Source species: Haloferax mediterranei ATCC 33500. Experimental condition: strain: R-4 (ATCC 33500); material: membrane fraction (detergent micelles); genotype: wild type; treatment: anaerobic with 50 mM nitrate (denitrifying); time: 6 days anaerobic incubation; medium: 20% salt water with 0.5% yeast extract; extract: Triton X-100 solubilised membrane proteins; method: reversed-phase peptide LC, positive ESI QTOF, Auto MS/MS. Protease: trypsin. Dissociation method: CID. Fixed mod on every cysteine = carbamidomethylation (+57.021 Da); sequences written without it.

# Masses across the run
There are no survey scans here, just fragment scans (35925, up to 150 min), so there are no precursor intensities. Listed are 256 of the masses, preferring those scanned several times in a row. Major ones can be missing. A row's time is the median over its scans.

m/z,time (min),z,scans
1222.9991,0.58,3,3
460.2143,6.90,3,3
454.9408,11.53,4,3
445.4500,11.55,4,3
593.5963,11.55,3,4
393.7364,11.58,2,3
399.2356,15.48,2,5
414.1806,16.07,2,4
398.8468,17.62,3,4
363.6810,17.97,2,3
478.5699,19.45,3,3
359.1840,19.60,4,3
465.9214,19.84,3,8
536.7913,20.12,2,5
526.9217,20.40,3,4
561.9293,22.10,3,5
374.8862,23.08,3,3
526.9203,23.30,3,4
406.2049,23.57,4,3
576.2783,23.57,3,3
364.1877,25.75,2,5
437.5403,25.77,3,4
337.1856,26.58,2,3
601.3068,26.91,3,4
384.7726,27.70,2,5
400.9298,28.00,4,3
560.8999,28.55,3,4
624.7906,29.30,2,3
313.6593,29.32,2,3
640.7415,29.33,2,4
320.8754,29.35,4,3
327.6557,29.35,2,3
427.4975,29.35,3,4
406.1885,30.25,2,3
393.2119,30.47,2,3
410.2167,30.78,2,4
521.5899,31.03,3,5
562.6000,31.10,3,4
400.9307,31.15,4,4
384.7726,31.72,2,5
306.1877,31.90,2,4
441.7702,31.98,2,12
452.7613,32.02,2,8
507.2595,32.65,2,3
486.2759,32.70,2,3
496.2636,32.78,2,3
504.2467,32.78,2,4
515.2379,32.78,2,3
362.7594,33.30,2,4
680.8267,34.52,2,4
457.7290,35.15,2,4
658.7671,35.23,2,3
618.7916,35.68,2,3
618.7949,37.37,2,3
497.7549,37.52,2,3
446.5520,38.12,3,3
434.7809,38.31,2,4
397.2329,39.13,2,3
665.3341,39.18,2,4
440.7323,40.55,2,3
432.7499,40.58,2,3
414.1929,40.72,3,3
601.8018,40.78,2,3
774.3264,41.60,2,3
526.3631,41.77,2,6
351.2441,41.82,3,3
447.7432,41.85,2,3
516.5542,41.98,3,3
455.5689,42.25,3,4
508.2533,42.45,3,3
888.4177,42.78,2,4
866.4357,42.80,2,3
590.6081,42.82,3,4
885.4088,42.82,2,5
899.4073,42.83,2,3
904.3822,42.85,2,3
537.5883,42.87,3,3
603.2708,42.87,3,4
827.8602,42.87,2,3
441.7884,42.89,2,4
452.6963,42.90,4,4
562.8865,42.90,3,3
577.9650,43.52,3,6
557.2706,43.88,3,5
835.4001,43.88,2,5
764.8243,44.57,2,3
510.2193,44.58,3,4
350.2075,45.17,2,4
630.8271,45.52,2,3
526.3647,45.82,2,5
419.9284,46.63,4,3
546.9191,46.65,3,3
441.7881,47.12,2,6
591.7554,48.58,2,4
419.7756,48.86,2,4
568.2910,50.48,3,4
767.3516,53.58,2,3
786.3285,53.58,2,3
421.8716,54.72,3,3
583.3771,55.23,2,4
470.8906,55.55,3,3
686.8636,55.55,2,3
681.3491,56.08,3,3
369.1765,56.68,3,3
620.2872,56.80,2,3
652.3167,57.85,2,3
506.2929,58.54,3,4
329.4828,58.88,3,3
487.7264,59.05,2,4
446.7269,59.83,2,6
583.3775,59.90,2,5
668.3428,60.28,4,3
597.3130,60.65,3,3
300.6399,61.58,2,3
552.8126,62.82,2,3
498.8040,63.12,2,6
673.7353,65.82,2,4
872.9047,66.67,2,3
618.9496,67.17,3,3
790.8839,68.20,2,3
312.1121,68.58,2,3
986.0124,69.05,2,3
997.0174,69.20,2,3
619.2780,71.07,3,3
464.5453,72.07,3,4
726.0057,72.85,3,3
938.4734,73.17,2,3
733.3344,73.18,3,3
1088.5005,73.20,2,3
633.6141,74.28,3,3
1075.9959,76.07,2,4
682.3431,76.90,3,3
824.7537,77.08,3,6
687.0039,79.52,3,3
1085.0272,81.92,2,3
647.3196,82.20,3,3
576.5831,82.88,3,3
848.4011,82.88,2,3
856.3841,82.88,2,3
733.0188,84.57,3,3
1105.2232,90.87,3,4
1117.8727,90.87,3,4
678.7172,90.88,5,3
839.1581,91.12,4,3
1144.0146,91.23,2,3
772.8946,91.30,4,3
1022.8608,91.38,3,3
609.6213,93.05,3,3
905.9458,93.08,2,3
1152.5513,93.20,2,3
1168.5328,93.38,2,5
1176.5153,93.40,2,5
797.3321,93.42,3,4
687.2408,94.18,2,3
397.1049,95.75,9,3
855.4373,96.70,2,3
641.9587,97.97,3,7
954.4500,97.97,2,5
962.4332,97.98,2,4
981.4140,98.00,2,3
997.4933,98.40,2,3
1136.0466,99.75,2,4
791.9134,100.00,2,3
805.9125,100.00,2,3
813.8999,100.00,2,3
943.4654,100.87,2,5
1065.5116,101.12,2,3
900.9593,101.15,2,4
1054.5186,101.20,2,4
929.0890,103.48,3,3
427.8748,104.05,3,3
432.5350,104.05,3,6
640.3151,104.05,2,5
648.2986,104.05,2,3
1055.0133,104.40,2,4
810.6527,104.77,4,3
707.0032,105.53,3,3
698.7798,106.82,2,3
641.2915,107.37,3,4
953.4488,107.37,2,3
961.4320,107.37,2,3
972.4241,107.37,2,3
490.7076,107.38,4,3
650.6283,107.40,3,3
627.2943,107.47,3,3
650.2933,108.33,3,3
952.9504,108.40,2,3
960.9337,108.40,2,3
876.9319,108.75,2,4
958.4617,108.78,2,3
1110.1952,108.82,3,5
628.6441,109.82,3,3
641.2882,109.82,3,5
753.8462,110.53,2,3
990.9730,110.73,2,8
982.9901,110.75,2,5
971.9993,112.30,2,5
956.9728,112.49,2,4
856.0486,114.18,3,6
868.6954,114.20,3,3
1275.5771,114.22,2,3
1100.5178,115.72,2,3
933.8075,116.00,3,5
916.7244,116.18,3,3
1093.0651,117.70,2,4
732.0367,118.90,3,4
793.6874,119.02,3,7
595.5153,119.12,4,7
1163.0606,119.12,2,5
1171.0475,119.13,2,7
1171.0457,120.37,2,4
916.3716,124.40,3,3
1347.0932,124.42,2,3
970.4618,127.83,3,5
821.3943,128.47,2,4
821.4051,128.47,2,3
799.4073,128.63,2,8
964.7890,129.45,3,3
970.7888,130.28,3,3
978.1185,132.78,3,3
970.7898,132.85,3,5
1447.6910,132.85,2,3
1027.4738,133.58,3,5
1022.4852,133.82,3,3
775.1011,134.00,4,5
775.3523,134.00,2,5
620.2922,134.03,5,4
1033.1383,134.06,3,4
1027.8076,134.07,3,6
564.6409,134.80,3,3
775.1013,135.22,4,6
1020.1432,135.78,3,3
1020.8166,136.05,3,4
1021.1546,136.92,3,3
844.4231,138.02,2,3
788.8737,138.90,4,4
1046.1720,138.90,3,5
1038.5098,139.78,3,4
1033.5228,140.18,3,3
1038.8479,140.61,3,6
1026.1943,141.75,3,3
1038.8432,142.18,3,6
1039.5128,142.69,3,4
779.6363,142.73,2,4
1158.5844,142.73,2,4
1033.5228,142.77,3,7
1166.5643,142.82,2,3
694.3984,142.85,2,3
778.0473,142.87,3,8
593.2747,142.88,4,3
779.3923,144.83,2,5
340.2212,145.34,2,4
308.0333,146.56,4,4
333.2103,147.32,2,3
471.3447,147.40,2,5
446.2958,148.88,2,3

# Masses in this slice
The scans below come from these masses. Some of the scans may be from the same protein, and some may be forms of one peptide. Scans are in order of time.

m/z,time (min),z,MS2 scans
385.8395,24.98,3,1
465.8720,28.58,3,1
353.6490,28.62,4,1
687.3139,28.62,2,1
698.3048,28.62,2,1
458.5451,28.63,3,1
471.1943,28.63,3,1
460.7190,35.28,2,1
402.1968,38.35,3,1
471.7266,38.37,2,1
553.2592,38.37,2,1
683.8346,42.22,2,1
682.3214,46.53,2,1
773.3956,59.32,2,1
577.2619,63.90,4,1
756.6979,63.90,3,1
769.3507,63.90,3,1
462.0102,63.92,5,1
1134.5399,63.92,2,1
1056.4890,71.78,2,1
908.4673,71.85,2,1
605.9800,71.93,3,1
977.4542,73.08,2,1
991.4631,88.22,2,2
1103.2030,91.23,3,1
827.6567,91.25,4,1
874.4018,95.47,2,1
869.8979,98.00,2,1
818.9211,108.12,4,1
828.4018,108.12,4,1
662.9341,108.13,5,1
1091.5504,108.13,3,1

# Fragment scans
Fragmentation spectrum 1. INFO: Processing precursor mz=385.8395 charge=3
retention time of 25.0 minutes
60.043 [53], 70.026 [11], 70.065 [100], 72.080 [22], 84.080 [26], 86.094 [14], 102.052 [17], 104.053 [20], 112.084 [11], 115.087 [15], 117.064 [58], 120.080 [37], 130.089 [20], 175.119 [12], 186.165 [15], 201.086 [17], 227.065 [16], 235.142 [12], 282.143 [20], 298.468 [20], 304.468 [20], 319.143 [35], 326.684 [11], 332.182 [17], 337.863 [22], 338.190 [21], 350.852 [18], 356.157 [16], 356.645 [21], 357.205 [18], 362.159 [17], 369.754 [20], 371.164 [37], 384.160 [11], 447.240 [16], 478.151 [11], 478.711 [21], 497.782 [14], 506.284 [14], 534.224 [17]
Peak labels: none
Peptide: no reliable match

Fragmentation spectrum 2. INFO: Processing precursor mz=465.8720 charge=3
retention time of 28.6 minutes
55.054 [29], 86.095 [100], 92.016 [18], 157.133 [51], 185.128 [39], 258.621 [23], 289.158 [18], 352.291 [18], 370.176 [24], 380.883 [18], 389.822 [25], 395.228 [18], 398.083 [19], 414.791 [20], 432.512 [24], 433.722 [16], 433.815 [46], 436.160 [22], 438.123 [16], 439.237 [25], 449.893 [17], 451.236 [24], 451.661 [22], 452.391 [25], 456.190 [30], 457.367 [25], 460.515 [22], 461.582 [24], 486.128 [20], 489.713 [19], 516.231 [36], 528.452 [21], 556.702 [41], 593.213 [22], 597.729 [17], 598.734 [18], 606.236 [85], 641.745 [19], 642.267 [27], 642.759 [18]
Peak labels: none
Peptide: none found

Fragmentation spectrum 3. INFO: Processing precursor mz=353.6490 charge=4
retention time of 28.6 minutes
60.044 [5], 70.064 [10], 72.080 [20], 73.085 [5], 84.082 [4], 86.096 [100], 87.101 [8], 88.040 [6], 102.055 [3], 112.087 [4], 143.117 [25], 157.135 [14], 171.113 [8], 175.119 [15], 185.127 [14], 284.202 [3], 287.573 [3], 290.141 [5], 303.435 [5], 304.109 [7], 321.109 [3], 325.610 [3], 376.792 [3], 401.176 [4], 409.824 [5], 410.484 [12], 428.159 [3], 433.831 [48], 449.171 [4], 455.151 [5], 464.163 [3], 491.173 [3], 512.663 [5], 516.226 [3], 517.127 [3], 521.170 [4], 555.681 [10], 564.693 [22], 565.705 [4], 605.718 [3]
Peak labels: 175.12 y1, 290.14 y2, 521.17 y8++, 564.69 y9++, 185.13 b2, 284.20 b3, 401.18 y3-H2O, 455.15 y7-NH3++, 512.66 y8-NH3++, 555.68 y9-H2O++, 605.72 y10-NH3++, 157.14 a2, 143.12 internal AV-CO, 171.11 internal AV, 60.04 S immonium, 70.06 P immonium, 72.08 V immonium, 86.10 L/I immonium, 88.04 D immonium, 102.06 E immonium, 112.09 R-NH3 immonium, 87.10 L/I immonium isotope
Peptide: LAVSDEENPEDR plus a potassium ion in place of a proton (+37.956 Da), site not determined
Estimated probability: 35%
Source protein: succinate dehydrogenase (sdhA, I3R8D5), if the peptide is right

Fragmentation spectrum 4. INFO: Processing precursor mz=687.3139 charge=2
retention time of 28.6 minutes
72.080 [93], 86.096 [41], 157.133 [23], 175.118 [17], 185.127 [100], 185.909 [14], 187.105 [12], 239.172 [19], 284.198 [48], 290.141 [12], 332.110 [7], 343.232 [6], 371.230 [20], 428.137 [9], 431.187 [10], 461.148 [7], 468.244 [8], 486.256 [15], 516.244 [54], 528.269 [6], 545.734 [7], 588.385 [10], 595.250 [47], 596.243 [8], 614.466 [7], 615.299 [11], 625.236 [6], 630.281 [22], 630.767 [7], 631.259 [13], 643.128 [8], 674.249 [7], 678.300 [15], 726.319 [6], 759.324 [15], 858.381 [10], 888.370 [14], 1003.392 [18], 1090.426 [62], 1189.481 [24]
Peak labels: 175.12 y1, 290.14 y2, 516.24 y4, 630.28 y5, 759.32 y6, 888.37 y7, 1003.39 y8, 1090.43 y9, 1189.48 y10, 595.25 y10++, 630.77 y11++, 185.13 b2, 284.20 b3, 371.23 b4, 486.26 b5, 615.30 b6, 858.38 b8, 468.24 b5-H2O, 726.32 b7-H2O, 157.13 a2, 343.23 a4, 678.30 precursor-H2O++, 332.11 internal SDE, 461.15 internal SDEE, 72.08 V immonium, 86.10 L/I immonium
Peptide: LAVSDEENPEDR
Estimated probability: 99%
Source protein: succinate dehydrogenase (sdhA, I3R8D5)

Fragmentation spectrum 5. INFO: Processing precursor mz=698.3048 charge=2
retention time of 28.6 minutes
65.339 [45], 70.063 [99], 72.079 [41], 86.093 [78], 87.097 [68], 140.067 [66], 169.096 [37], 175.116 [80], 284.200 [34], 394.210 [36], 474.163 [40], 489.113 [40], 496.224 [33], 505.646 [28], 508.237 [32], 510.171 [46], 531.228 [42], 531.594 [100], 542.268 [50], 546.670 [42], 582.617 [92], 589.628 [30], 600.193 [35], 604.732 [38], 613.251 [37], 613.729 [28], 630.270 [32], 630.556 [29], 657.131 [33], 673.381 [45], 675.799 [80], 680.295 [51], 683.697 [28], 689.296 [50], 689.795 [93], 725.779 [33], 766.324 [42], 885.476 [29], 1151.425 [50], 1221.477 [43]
Peak labels: none
Peptide: unassigned

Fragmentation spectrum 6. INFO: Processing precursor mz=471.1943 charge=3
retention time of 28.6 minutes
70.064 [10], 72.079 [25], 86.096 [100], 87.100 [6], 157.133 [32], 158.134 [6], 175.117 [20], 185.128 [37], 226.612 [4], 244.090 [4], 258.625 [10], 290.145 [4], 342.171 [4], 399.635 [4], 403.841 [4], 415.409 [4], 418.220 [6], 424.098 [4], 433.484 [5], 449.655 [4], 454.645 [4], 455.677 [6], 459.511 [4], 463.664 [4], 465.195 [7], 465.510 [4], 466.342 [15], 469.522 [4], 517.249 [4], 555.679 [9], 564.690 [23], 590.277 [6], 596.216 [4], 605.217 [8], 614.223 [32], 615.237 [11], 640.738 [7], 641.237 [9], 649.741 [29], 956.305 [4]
Compared with scan 4, the neutral mass is about 37.95 Da heavier. Shared peaks include scan 4's b2, y1 and y2. Moved by the same mass, divided by the ion's charge: that scan's y10++ to 614.22, y11++ to 649.74.
Peak labels: 175.12 y1, 290.15 y2, 258.63 y4++, 463.66 y7++, 564.69 y9++, 614.22 y10++, 649.74 y11++, 185.13 b2, 555.68 y9-H2O++, 605.22 y10-H2O++, 640.74 y11-H2O++, 157.13 a2, 244.09 internal EN, 70.06 P immonium, 72.08 V immonium, 86.10 L/I immonium, 87.10 L/I immonium isotope, 641.24 y11-H2O++ isotope
Peptide: LAVSDEENPEDR, carrying a calcium ion in place of two protons (+37.947 Da) at an undetermined site
Estimated probability: 90%
Source protein: succinate dehydrogenase (sdhA, I3R8D5)

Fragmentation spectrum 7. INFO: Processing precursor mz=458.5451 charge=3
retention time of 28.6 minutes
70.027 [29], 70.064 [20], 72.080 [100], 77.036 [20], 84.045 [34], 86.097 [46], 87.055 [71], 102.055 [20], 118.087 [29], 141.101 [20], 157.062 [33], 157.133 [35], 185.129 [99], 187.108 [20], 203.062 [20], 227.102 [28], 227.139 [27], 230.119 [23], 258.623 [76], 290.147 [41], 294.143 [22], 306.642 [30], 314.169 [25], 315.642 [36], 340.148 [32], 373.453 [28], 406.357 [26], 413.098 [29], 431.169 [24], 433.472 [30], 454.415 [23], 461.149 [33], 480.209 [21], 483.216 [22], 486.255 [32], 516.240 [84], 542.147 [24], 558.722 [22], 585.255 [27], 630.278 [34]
The same neutral mass as scan 4, in a different charge state and at about the same time. Recurring here: scan 4's b2, b5, y2, y4 and y5.
Peak labels: 290.15 y2, 516.24 y4, 258.62 y4++, 630.28 y5, 315.64 y5++, 185.13 b2, 486.26 b5, 306.64 y5-H2O++, 157.13 a2, 187.11 internal VS, 227.10 internal PE, 461.15 internal SDEE, 70.06 P immonium, 72.08 V immonium, 84.05 E-H2O immonium, 86.10 L/I immonium, 87.06 N immonium, 102.06 E immonium
Peptide: LAVSDEENPEDR
Estimated probability: 90%
Source protein: succinate dehydrogenase (sdhA, I3R8D5)

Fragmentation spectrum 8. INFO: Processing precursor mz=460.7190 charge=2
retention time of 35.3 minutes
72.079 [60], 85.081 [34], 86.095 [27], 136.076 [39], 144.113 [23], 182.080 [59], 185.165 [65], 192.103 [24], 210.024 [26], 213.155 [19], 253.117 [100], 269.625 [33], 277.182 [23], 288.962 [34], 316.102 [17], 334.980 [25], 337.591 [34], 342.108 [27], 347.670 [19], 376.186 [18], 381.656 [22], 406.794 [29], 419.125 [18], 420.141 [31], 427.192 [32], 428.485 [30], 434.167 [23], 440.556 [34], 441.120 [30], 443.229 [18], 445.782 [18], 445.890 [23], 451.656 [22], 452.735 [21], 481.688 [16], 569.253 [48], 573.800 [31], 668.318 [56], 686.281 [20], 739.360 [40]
Peak labels: 182.08 y1, 253.12 y2, 569.25 b5, 668.32 b6, 739.36 b7, 72.08 V immonium, 86.10 L/I immonium, 136.08 Y immonium
Peptide: TCHGIVAY
Estimated probability: 35%
Source protein: succinate dehydrogenase (sdhA, I3R8D5), if the peptide is right

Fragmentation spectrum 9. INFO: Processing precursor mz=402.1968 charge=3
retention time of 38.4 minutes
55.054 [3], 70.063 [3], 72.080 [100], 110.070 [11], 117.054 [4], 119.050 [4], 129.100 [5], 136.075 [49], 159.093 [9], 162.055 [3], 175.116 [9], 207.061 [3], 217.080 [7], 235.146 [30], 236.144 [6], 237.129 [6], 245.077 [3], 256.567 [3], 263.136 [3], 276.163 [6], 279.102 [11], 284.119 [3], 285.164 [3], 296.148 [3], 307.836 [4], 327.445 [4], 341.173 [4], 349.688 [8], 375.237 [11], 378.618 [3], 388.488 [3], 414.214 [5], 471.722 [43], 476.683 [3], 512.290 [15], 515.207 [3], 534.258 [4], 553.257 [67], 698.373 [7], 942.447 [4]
Peak labels: 175.12 y1, 276.16 y2, 375.24 y3, 512.29 y4, 698.37 y5, 349.69 y5++, 414.21 y6++, 942.45 y7, 471.72 y7++, 553.26 y8++, 263.14 b2, 341.17 y5-NH3++, 235.15 a2, 217.08 internal DE-CO, 245.08 internal DE, 72.08 V immonium, 110.07 H immonium, 136.08 Y immonium, 159.09 W immonium
Peptide: VYDEWHVTR
Estimated probability: 99%
Source protein: succinate dehydrogenase (sdhA, I3R8D5)

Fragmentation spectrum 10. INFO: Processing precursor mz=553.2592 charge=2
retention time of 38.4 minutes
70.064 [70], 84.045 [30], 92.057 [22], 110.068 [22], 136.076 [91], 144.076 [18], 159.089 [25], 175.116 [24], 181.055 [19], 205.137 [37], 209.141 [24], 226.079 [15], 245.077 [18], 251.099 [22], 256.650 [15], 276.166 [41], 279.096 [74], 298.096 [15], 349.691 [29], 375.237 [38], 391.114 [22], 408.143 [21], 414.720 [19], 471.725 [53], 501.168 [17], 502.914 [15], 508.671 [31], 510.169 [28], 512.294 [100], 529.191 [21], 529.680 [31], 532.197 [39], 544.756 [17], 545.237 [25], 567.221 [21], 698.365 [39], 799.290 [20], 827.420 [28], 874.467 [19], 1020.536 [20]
Compared with scan 9, this peptide measures about 99.06 Da lighter. Shared peaks include scan 9's y1, y2, y3, y4, y5, y5++ and y7++.
Peak labels: 175.12 y1, 276.17 y2, 375.24 y3, 512.29 y4, 256.65 y4++, 698.37 y5, 349.69 y5++, 827.42 y6, 471.73 y7++, 279.10 b2, 408.14 b3, 251.10 a2, 245.08 internal DE, 84.05 E-H2O immonium, 136.08 Y immonium, 159.09 W immonium
Peptide: YDEWHVTR
Estimated probability: 99%
Source protein: succinate dehydrogenase (sdhA, I3R8D5)

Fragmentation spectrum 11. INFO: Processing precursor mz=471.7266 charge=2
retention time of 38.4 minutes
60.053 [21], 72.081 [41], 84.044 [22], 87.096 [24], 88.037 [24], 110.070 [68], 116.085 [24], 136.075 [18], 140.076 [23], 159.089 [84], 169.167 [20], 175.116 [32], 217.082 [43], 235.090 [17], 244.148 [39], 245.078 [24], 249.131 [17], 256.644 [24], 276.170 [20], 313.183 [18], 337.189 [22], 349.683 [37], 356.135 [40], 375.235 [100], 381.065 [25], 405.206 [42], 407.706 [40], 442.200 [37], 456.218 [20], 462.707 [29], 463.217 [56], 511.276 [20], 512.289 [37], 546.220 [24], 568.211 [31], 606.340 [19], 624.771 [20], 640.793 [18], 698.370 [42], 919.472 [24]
Against scan 10, the neutral mass is about 163.07 Da lighter. Recurring here: scan 10's y1, y2, y3, y4 and y5. Shifted by that mass: scan 10's b3 to 245.08 (b2 here).
Peak labels: 175.12 y1, 276.17 y2, 375.24 y3, 512.29 y4, 698.37 y5, 245.08 b2, 568.21 b4, 405.21 y6-H2O++, 217.08 a2, 463.22 precursor-NH3++, 72.08 V immonium, 84.04 E-H2O immonium, 110.07 H immonium, 159.09 W immonium
Peptide: DEWHVTR
Estimated probability: 98%
Source protein: succinate dehydrogenase (sdhA, I3R8D5)

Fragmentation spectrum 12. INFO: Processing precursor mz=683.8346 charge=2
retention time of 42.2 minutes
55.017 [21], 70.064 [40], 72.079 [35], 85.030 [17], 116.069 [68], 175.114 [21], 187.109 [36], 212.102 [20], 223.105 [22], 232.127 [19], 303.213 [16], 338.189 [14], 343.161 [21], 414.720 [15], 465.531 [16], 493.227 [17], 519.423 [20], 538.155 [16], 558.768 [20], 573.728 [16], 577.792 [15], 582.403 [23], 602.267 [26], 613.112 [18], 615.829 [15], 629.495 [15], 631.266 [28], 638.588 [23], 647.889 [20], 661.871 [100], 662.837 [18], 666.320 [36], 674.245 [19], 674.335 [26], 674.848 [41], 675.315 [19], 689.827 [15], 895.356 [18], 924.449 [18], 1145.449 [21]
Peak labels: 666.32 y6, 343.16 b3, 602.27 b6, 187.11 a2, 675.32 precursor-NH3++, 72.08 V immonium
Peptide: DVQTGTVEGFSAR
Estimated probability: 40%
Source protein: succinate dehydrogenase (sdhA, I3R8D5), if the peptide is right

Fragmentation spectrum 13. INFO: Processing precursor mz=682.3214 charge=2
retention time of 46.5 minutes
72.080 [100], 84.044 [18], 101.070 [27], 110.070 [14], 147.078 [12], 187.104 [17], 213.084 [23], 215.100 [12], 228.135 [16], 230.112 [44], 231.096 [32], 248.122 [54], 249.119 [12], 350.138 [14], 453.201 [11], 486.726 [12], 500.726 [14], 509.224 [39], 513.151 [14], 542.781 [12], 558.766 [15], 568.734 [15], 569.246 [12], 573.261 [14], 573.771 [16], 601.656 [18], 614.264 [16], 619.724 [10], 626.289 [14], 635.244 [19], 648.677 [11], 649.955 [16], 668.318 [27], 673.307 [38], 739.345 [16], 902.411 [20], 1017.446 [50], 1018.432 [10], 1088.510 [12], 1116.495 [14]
Peak labels: 248.12 y2, 569.25 b5, 668.32 b6, 739.35 b7, 902.41 b8, 1017.45 b9, 509.22 b9++, 1116.50 b10, 558.77 b10++, 230.11 y2-H2O, 231.10 y2-NH3, 542.78 y10-H2O++, 614.26 b11-NH3++, 1088.51 a10, 673.31 precursor-H2O++, 215.10 internal DV, 228.14 internal VQ, 72.08 V immonium, 84.04 Q-NH3 immonium, 101.07 Q immonium, 110.07 H immonium
Peptide: TCHGIVAYDVQT
Estimated probability: 99%
Source protein: succinate dehydrogenase (sdhA, I3R8D5)

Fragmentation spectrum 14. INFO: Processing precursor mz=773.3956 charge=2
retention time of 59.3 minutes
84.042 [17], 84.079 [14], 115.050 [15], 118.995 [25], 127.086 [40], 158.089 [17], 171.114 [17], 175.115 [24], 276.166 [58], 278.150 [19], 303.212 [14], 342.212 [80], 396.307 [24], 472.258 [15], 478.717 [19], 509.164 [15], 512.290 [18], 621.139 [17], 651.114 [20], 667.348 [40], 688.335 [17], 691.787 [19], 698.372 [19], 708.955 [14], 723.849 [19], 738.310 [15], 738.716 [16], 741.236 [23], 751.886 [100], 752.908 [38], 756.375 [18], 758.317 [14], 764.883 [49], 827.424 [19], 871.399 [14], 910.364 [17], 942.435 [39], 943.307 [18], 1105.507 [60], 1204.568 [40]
Against scan 9, the neutral mass is about 341.21 Da heavier. Shared peaks include that scan's y2, y4, y5 and y7.
Peak labels: 276.17 y2, 512.29 y4, 698.37 y5, 827.42 y6, 942.44 y7, 1105.51 y8, 1204.57 y9, 688.34 y10++, 171.11 b2, 342.21 b3, 764.88 precursor-NH3++
Peptide: GIK[Carbamyl]VYDEWHVTR
Estimated probability: 90%
Source protein: succinate dehydrogenase (sdhA, I3R8D5)

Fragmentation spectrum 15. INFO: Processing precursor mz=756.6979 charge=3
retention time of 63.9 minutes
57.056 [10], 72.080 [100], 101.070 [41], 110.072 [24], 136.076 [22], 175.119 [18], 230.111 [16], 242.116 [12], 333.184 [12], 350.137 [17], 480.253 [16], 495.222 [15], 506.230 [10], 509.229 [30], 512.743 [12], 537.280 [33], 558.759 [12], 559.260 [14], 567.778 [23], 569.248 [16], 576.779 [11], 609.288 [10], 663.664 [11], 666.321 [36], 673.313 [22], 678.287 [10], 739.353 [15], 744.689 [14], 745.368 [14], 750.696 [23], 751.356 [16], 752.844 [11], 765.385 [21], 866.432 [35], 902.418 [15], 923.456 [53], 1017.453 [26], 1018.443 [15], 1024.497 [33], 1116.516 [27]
Relative to scan 13, the neutral mass is about 904.44 Da heavier. The peaks in common include that scan's b5, b7, b8, b9, b9++, b10 and b10++.
Peak labels: 175.12 y1, 333.18 y3, 480.25 y4, 537.28 y5, 666.32 y6, 765.39 y7, 866.43 y8, 923.46 y9, 1024.50 y10, 576.78 y11++, 569.25 b5, 739.35 b7, 902.42 b8, 1017.45 b9, 509.23 b9++, 1116.52 b10, 558.76 b10++, 673.31 b12++, 567.78 y11-H2O++, 750.70 precursor-H2O+++, 230.11 internal QT, 72.08 V immonium, 101.07 Q immonium, 110.07 H immonium, 136.08 Y immonium, 559.26 b10++ isotope
Peptide: TCHGIVAYDVQTGTVEGFSAR
Estimated probability: 99%
Source protein: succinate dehydrogenase (sdhA, I3R8D5)

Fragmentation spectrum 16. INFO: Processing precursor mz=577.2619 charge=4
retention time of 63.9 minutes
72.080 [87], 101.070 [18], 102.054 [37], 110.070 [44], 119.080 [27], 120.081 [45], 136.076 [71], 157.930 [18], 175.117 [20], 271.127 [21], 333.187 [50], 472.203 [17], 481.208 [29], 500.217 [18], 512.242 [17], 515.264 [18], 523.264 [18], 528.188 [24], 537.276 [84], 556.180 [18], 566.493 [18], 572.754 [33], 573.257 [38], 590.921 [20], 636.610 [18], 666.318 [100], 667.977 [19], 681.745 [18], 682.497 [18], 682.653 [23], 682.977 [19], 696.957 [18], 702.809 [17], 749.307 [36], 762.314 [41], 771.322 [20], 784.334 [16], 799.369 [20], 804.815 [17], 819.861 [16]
Peak labels: 175.12 y1, 333.19 y3, 537.28 y5, 666.32 y6, 702.81 y13++, 784.33 y14++, 819.86 y15++, 771.32 b14++, 762.31 b14-H2O++, 572.75 precursor-H2O++++, 72.08 V immonium, 101.07 Q immonium, 102.05 E immonium, 110.07 H immonium, 120.08 F immonium, 136.08 Y immonium
Peptide: TCHGIVAYDVQTGTVEGFSAR plus a calcium ion in place of two protons (+37.947 Da), site not determined
Estimated probability: 40%
Source protein: succinate dehydrogenase (sdhA, I3R8D5), if the peptide is right

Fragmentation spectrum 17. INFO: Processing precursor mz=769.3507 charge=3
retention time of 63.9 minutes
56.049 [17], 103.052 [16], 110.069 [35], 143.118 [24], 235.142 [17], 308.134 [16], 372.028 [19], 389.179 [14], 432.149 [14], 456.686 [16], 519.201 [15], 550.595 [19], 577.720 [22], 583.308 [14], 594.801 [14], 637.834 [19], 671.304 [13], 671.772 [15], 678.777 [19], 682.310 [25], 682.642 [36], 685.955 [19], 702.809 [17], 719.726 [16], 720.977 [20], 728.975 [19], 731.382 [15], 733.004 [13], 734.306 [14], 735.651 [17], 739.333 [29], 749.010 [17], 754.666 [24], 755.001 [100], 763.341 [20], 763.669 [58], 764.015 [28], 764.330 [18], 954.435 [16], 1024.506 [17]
Peak labels: none
Peptide: no confident match

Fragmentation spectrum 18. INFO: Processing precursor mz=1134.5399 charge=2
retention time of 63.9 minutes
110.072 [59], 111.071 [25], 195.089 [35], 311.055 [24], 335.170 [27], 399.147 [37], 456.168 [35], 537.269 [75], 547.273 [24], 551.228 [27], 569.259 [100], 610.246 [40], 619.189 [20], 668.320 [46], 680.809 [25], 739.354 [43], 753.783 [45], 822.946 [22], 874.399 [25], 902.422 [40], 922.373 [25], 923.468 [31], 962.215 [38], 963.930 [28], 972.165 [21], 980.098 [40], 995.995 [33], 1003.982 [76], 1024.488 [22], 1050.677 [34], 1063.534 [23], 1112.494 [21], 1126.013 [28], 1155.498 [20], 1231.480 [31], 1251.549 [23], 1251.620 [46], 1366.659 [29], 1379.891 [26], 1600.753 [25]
Same neutral mass as scan 15, at another charge and at about the same time. The peaks in common include scan 15's b5, b7, b8, y5, y9 and y10.
Peak labels: 537.27 y5, 923.47 y9, 1024.49 y10, 1251.62 y12, 1366.66 y13, 1600.75 y15, 1003.98 y19++, 399.15 b3, 456.17 b4, 569.26 b5, 668.32 b6, 739.35 b7, 902.42 b8, 551.23 b5-H2O, 1126.01 precursor-NH3++, 195.09 internal HG, 110.07 H immonium
Peptide: TCHGIVAYDVQTGTVEGFSAR
Estimated probability: 99%
Source protein: succinate dehydrogenase (sdhA, I3R8D5)

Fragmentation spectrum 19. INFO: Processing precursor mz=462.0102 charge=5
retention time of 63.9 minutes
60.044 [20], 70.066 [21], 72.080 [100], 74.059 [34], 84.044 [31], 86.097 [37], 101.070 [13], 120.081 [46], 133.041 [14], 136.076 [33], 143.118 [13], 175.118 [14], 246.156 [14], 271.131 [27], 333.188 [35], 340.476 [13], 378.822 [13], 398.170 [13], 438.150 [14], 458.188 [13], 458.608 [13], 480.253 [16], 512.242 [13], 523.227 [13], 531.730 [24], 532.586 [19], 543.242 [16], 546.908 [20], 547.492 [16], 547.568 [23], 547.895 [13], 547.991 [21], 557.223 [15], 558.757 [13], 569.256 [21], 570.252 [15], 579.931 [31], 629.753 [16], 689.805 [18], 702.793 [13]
Peak labels: 175.12 y1, 246.16 y2, 333.19 y3, 480.25 y4, 531.73 y10++, 569.26 b5, 558.76 b10++, 523.23 y10-NH3++, 438.15 b4-H2O, 74.06 a1, 458.61 precursor-NH3^5, 60.04 S immonium, 72.08 V immonium, 84.04 Q-NH3 immonium, 86.10 L/I immonium, 101.07 Q immonium, 120.08 F immonium, 136.08 Y immonium
Peptide: TCHGIVAYDVQTGTVEGFSAR with a calcium ion in place of two protons (+37.947 Da) (unlocalised)
Estimated probability: 40%
Source protein: succinate dehydrogenase (sdhA, I3R8D5), if the peptide is right

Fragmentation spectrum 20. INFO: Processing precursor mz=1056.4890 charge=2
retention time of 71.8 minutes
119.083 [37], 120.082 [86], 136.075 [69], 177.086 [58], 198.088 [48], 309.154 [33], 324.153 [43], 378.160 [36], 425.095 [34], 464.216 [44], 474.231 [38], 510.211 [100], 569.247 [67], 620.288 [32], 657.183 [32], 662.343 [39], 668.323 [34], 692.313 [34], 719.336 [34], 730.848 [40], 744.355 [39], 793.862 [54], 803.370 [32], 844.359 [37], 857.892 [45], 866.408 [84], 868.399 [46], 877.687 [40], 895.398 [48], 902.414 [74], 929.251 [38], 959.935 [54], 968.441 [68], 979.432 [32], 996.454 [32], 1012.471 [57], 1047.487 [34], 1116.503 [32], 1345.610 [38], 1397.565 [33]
Relative to scan 18, the neutral mass is about 156.10 Da lighter. The peaks in common include that scan's b5, b6 and b8. Moved by the same mass: scan 18's y10 to 868.40 (y9 here).
Peak labels: 177.09 y2, 324.15 y3, 510.21 y5, 868.40 y9, 996.45 y10, 569.25 b5, 668.32 b6, 902.41 b8, 1116.50 b10, 1345.61 b12, 866.41 b16++, 968.44 b18++, 692.31 y7-H2O, 979.43 y10-NH3, 857.89 b16-NH3++, 959.94 b18-NH3++, 1047.49 precursor-H2O++, 378.16 internal YDV, 120.08 F immonium, 136.08 Y immonium
Peptide: TCHGIVAYDVQTGTVEGFSA
Estimated probability: 99%
Source protein: succinate dehydrogenase (sdhA, I3R8D5)

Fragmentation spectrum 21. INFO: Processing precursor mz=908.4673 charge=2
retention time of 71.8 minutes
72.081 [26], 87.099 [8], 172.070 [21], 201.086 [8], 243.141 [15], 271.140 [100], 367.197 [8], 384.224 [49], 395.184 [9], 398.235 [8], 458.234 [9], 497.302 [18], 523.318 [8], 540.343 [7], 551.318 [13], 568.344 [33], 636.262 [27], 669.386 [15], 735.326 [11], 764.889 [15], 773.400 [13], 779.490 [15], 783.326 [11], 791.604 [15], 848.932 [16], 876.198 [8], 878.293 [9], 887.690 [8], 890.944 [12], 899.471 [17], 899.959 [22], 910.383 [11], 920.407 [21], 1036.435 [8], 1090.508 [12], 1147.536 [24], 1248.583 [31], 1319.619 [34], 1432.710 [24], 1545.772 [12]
Peak labels: 636.26 y5, 735.33 y6, 920.41 y8, 1090.51 y10, 1147.54 y11, 1248.58 y12, 1319.62 y13, 1432.71 y14, 1545.77 y15, 773.40 y15++, 172.07 b2, 271.14 b3, 384.22 b4, 497.30 b5, 568.34 b6, 669.39 b7, 848.93 b17++, 764.89 y15-NH3++, 367.20 b4-NH3, 551.32 b6-NH3, 243.14 a3, 899.96 precursor-NH3++, 72.08 V immonium
Peptide: NGVILATGGLGQVYDHTT
Estimated probability: 99%
Source protein: succinate dehydrogenase (sdhA, I3R8D5)

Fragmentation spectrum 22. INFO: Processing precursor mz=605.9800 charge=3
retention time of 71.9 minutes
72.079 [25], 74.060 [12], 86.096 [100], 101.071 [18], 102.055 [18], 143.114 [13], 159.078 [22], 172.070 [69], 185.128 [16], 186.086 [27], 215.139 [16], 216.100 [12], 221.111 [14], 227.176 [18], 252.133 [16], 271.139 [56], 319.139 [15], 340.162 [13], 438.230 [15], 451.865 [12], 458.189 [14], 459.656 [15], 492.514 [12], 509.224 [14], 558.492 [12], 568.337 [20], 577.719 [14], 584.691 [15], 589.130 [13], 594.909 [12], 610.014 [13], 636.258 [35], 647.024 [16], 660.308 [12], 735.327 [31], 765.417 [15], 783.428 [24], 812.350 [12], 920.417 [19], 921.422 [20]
The same neutral mass as scan 21, at another charge and at about the same time. The peaks in common include that scan's b2, b3, b6, y5, y6 and y8.
Peak labels: 221.11 y2, 636.26 y5, 735.33 y6, 920.42 y8, 660.31 y13++, 172.07 b2, 271.14 b3, 568.34 b6, 783.43 b9, 102.06 y1-H2O, 340.16 y3-H2O, 765.42 b9-H2O, 185.13 internal LA, 186.09 internal GQ, 227.18 internal IL, 72.08 V immonium, 74.06 T immonium, 86.10 L/I immonium, 101.07 Q immonium, 921.42 y8 isotope
Peptide: NGVILATGGLGQVYDHTT
Estimated probability: 99%
Source protein: succinate dehydrogenase (sdhA, I3R8D5)

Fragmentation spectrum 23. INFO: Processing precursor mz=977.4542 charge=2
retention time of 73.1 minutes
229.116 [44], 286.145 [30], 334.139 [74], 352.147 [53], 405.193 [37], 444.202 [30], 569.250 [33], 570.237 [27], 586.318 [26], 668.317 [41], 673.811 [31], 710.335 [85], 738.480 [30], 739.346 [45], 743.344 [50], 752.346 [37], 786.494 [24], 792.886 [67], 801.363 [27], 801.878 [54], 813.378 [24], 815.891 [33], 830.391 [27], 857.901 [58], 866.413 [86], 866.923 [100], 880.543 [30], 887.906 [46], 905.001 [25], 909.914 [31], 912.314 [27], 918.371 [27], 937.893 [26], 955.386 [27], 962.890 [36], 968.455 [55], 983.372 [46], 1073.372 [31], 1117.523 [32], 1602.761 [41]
Compared with scan 20, the neutral mass is about 158.07 Da lighter. Shared peaks include that scan's b5, b6 and b16++. Moved by the same mass: that scan's y5 to 352.15 (y3 here), y9 to 710.34 (y7 here).
Peak labels: 352.15 y3, 710.34 y7, 569.25 b5, 668.32 b6, 739.35 b7, 752.35 b14++, 1602.76 b15, 801.88 b15++, 866.41 b16++, 334.14 y3-H2O, 743.34 b14-H2O++, 792.89 b15-H2O++, 857.90 b16-NH3++, 968.46 precursor-H2O++, 229.12 internal VE
Peptide: TCHGIVAYDVQTGTVEGF
Estimated probability: 90%
Source protein: succinate dehydrogenase (sdhA, I3R8D5)

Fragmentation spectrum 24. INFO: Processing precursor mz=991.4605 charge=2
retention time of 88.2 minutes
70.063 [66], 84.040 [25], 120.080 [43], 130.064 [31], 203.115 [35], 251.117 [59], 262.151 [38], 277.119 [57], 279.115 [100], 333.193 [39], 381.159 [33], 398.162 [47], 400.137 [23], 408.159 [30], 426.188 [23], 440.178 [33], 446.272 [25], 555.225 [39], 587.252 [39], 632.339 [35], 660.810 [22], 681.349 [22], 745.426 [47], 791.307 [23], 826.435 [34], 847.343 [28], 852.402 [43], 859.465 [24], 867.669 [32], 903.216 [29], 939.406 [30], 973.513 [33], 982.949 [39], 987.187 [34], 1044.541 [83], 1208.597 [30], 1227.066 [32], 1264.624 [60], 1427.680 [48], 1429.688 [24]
Peak labels: 262.15 y2, 333.19 y3, 446.27 y4, 632.34 y6, 745.43 y7, 859.47 y8, 973.51 y9, 1044.54 y10, 1264.62 y12, 1427.68 y13, 852.40 y15++, 279.12 b2, 426.19 b3, 555.23 b4, 251.12 a2, 982.95 precursor-NH3++, 277.12 internal FE, 408.16 internal MFE, 120.08 F immonium
Peptide: FMFEYGYANNLGELASR
Estimated probability: 99%
Source protein: succinate dehydrogenase (sdhA, I3R8D5)

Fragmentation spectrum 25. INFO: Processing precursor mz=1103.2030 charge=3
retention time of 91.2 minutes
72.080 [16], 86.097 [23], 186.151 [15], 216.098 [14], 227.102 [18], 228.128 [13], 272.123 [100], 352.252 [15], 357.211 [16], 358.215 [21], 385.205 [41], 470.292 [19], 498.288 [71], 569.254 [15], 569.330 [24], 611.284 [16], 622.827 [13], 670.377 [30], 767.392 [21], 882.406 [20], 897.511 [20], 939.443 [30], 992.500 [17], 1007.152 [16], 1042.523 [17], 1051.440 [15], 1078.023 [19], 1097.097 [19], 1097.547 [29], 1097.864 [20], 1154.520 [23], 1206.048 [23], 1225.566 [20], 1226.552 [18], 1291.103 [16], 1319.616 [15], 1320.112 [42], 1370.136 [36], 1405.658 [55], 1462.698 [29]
Peak labels: 767.39 y7, 882.41 y8, 939.44 y9, 1154.52 y11, 1225.57 y12, 1206.05 y23++, 1291.10 y25++, 1319.62 y26++, 1370.14 y27++, 1405.66 y28++, 272.12 b3, 385.21 b4, 498.29 b5, 569.33 b6, 670.38 b7, 897.51 b10, 992.50 b20++, 569.25 y11-NH3++, 357.21 a4, 470.29 a5, 1097.55 precursor-NH3+++, 216.10 internal TN, 72.08 V immonium, 86.10 L/I immonium, 1320.11 y26++ isotope
Peptide: N[Deamidated]GVILATGGLGQVYDHTTNAVANTGDGVAMAYR
Estimated probability: 85%
Source protein: succinate dehydrogenase (sdhA, I3R8D5)

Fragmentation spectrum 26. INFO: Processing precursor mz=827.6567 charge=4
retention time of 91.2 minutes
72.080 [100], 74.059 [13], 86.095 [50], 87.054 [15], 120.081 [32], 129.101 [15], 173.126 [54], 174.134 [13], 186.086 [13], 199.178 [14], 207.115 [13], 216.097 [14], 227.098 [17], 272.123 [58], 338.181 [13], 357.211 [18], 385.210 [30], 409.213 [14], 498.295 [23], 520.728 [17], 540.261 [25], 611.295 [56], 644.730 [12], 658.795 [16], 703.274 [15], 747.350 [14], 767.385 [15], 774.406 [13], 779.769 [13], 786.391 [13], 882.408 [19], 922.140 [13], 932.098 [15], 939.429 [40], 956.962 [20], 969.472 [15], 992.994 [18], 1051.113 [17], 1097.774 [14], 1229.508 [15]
Same neutral mass as scan 25, at another charge and at about the same time. Shared peaks include scan 25's b3, b4, b5, y7, y8 and y9.
Peak labels: 338.18 y2, 409.21 y3, 540.26 y4, 611.30 y5, 767.39 y7, 882.41 y8, 939.43 y9, 272.12 b3, 385.21 b4, 498.30 b5, 956.96 b19++, 357.21 a4, 186.09 internal GQ, 216.10 internal TN, 72.08 V immonium, 74.06 T immonium, 86.10 L/I immonium, 87.05 N immonium
Peptide: N[Deamidated]GVILATGGLGQVYDHTTNAVANTGDGVAMAYR
Estimated probability: 90%
Source protein: succinate dehydrogenase (sdhA, I3R8D5)

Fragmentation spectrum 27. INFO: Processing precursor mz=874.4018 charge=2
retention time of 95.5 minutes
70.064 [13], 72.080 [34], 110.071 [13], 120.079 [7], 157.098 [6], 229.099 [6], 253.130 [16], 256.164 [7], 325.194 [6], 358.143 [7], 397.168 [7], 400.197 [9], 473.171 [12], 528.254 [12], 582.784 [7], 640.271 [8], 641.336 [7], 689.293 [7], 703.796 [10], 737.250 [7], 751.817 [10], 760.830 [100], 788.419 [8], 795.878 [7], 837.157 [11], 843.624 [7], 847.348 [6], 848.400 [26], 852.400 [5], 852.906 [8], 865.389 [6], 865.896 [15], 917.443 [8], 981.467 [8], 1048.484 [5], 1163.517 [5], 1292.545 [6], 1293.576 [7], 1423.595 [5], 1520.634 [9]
Peak labels: 253.13 y2, 400.20 y3, 528.25 y4, 641.34 y5, 788.42 y6, 917.44 y7, 1048.48 y8, 1163.52 y9, 1292.55 y10, 1423.60 y11, 1520.63 y12, 760.83 y12++, 703.80 y11-NH3++, 751.82 y12-H2O++, 865.39 precursor-H2O++, 865.90 precursor-NH3++, 157.10 internal GV, 229.10 internal PM, 358.14 internal PME, 473.17 internal PMED, 70.06 P immonium, 72.08 V immonium, 110.07 H immonium, 120.08 F immonium
Peptide: AGVPMEDMEFIQFHP
Estimated probability: 99%
Source protein: succinate dehydrogenase (sdhA, I3R8D5)

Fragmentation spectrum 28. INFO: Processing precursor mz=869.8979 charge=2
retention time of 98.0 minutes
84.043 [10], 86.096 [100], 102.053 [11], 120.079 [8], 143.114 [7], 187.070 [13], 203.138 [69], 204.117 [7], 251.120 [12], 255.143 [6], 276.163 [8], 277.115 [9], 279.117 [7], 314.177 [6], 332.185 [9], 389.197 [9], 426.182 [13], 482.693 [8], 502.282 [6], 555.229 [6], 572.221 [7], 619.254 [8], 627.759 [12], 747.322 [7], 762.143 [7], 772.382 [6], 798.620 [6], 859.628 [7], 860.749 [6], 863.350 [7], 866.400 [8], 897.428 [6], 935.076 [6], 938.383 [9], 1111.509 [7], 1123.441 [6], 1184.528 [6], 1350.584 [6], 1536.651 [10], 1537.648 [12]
Compared with scan 24, this peptide measures about 243.13 Da lighter. Shared peaks include that scan's b2, b3 and b4.
Peak labels: 203.14 y2, 332.19 y3, 389.20 y4, 502.28 y5, 279.12 b2, 426.18 b3, 555.23 b4, 938.38 b7, 1123.44 b9, 1350.58 b11, 1536.65 b13, 314.18 y3-H2O, 251.12 a2, 187.07 internal GE, 86.10 L/I immonium, 120.08 F immonium, 1537.65 b13 isotope
Peptide: FMFEYGYANNLGELA
Estimated probability: 99%
Source protein: succinate dehydrogenase (sdhA, I3R8D5)

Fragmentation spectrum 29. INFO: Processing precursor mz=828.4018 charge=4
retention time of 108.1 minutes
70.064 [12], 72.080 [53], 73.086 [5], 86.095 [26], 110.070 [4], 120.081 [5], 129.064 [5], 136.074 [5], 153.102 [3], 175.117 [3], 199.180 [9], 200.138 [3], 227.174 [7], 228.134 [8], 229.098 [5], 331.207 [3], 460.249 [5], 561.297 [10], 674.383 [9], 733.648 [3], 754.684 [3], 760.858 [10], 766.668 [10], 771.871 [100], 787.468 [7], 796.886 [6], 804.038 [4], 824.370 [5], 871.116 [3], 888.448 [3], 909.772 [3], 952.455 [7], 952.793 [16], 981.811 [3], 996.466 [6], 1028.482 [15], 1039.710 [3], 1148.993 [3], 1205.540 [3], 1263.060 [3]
Peak labels: 175.12 y1, 331.21 y3, 460.25 y4, 561.30 y5, 674.38 y6, 787.47 y7, 952.46 y25+++, 1028.48 y27+++, 129.06 b2, 228.13 b3, 200.14 a3, 199.18 internal LI-CO, 227.17 internal LI, 229.10 internal PM, 70.06 P immonium, 72.08 V immonium, 86.10 L/I immonium, 110.07 H immonium, 120.08 F immonium, 952.79 y25+++ isotope
Peptide: AGVPMEDMEFIQFHPTTLPSTGVLITEGVR plus a calcium ion in place of two protons (+37.947 Da), site not determined
Estimated probability: 40%
Source protein: succinate dehydrogenase (sdhA, I3R8D5), if the peptide is right

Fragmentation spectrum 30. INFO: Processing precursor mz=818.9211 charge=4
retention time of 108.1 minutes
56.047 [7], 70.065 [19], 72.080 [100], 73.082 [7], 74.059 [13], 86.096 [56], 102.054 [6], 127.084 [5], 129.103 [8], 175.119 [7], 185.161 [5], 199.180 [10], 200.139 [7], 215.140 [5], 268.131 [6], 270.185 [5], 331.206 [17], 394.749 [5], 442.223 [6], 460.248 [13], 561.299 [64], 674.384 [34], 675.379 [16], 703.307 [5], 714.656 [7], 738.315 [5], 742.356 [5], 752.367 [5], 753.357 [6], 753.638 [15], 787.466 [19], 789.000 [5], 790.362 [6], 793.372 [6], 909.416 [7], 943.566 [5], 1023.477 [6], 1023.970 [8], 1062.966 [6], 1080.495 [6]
Peak labels: 175.12 y1, 331.21 y3, 460.25 y4, 561.30 y5, 674.38 y6, 787.47 y7, 943.57 y9, 200.14 a3, 215.14 internal TL, 70.07 P immonium, 72.08 V immonium, 74.06 T immonium, 86.10 L/I immonium, 102.05 E immonium, 73.08 V immonium isotope
Peptide: AGVPMEDMEFIQFHPTTLPSTGVLITEGVR
Estimated probability: 60%
Source protein: succinate dehydrogenase (sdhA, I3R8D5), if the peptide is right

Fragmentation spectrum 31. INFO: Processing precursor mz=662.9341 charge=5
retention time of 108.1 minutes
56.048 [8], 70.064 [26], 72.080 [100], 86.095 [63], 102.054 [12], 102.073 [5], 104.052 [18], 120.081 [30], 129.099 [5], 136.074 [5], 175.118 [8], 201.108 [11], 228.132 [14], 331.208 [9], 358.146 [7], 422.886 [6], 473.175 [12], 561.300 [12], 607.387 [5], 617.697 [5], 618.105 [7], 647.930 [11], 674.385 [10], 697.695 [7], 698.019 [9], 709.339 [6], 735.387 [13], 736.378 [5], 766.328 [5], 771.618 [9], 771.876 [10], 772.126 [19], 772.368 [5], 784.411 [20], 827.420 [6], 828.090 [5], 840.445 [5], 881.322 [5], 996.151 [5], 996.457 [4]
Peak labels: 175.12 y1, 331.21 y3, 561.30 y5, 674.39 y6, 996.15 y26+++, 228.13 b3, 70.06 P immonium, 72.08 V immonium, 86.10 L/I immonium, 102.05 E immonium, 104.05 M immonium, 120.08 F immonium
Peptide: AGVPMEDM[Oxidation]EFIQFHPTTLPSTGVLITEGVR, carrying a sodium ion in place of a proton (+21.982 Da) at an undetermined site
Estimated probability: 20%
Alternatives: AGVPM[Oxidation]EDMEFIQFHPTTLPSTGVLITEGVR with a sodium ion in place of a proton (+21.982 Da); the site is not settled, probability 15%
Same sequence; the site is what is uncertain.
Source protein: succinate dehydrogenase (sdhA, I3R8D5), if the peptide is right

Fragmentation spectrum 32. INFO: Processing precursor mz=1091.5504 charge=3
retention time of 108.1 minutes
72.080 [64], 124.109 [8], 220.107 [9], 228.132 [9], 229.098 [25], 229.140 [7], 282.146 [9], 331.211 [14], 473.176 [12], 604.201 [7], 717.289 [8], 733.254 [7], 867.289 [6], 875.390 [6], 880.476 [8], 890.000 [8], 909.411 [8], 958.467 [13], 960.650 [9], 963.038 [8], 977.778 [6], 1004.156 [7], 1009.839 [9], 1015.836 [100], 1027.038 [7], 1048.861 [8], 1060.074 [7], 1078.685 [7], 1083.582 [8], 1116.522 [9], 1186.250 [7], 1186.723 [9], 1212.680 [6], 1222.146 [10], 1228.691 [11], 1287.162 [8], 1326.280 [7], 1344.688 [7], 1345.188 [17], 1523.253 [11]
Peak labels: 331.21 y3, 1228.69 y12, 963.04 y18++, 1027.04 y19++, 1083.58 y20++, 1287.16 y23++, 1344.69 y24++, 1523.25 y27++, 1015.84 y27+++, 1048.86 y28+++, 228.13 b3, 880.48 y17-H2O++, 733.25 internal PMEDME, 72.08 V immonium, 1345.19 y24++ isotope
Peptide: AGVPMEDMEFIQFHPTTLPSTGVLITEGVR
Estimated probability: 90%
Source protein: succinate dehydrogenase (sdhA, I3R8D5)

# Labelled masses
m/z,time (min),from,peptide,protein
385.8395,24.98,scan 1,not assigned,-
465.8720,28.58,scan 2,not assigned,-
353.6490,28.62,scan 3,LAVSDEENPEDR with a potassium ion in place of a proton (+37.956 Da); the site is not settled (only a guess),"sdhA, if the peptide is right"
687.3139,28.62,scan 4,LAVSDEENPEDR,sdhA
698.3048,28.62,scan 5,not assigned,-
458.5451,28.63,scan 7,LAVSDEENPEDR,sdhA
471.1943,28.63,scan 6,LAVSDEENPEDR + a calcium ion in place of two protons (+37.947 Da) (site open),sdhA
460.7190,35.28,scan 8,TCHGIVAY (only a guess),"sdhA, if the peptide is right"
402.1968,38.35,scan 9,VYDEWHVTR,sdhA
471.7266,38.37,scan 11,DEWHVTR,sdhA
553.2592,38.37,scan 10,YDEWHVTR,sdhA
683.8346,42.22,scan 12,DVQTGTVEGFSAR (only a guess),"sdhA, if the peptide is right"
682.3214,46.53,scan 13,TCHGIVAYDVQT,sdhA
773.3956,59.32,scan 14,GIK[Carbamyl]VYDEWHVTR,sdhA
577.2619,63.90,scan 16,TCHGIVAYDVQTGTVEGFSAR with a calcium ion in place of two protons (+37.947 Da) (unlocalised) (only a guess),"sdhA, if the peptide is right"
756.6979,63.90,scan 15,TCHGIVAYDVQTGTVEGFSAR,sdhA
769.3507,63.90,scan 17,not assigned,-
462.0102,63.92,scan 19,"TCHGIVAYDVQTGTVEGFSAR, carrying a calcium ion in place of two protons (+37.947 Da) at an undetermined site (only a guess)","sdhA, if the peptide is right"
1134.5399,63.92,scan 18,TCHGIVAYDVQTGTVEGFSAR,sdhA
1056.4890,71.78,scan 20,TCHGIVAYDVQTGTVEGFSA,sdhA
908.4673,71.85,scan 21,NGVILATGGLGQVYDHTT,sdhA
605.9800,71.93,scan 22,NGVILATGGLGQVYDHTT,sdhA
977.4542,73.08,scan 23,TCHGIVAYDVQTGTVEGF,sdhA
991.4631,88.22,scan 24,FMFEYGYANNLGELASR,sdhA
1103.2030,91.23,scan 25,N[Deamidated]GVILATGGLGQVYDHTTNAVANTGDGVAMAYR,sdhA
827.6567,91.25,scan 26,N[Deamidated]GVILATGGLGQVYDHTTNAVANTGDGVAMAYR,sdhA
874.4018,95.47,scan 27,AGVPMEDMEFIQFHP,sdhA
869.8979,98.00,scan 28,FMFEYGYANNLGELA,sdhA
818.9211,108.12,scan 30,AGVPMEDMEFIQFHPTTLPSTGVLITEGVR (uncertain),"sdhA, if the peptide is right"
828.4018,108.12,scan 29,"AGVPMEDMEFIQFHPTTLPSTGVLITEGVR and a calcium ion in place of two protons (+37.947 Da), position not fixed by the fragments (only a guess)","sdhA, if the peptide is right"
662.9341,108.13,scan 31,AGVPMEDM[Oxidation]EFIQFHPTTLPSTGVLITEGVR with a sodium ion in place of a proton (+21.982 Da) (unlocalised) (only a guess),"sdhA, if the peptide is right"
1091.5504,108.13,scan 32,AGVPMEDMEFIQFHPTTLPSTGVLITEGVR,sdhA

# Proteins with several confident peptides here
- Scans 4, 6, 7, 9, 10, 11, 13, 14, 15, 18, 20, 21, 22, 23, 24, 25, 26, 27, 28 and 32: 15 peptides of succinate dehydrogenase (sdhA, I3R8D5). These scans cover residues 144-251 and 265-281 of its 615 residues. Scans 3, 8, 12, 16, 19, 29, 30 and 31 may belong here too.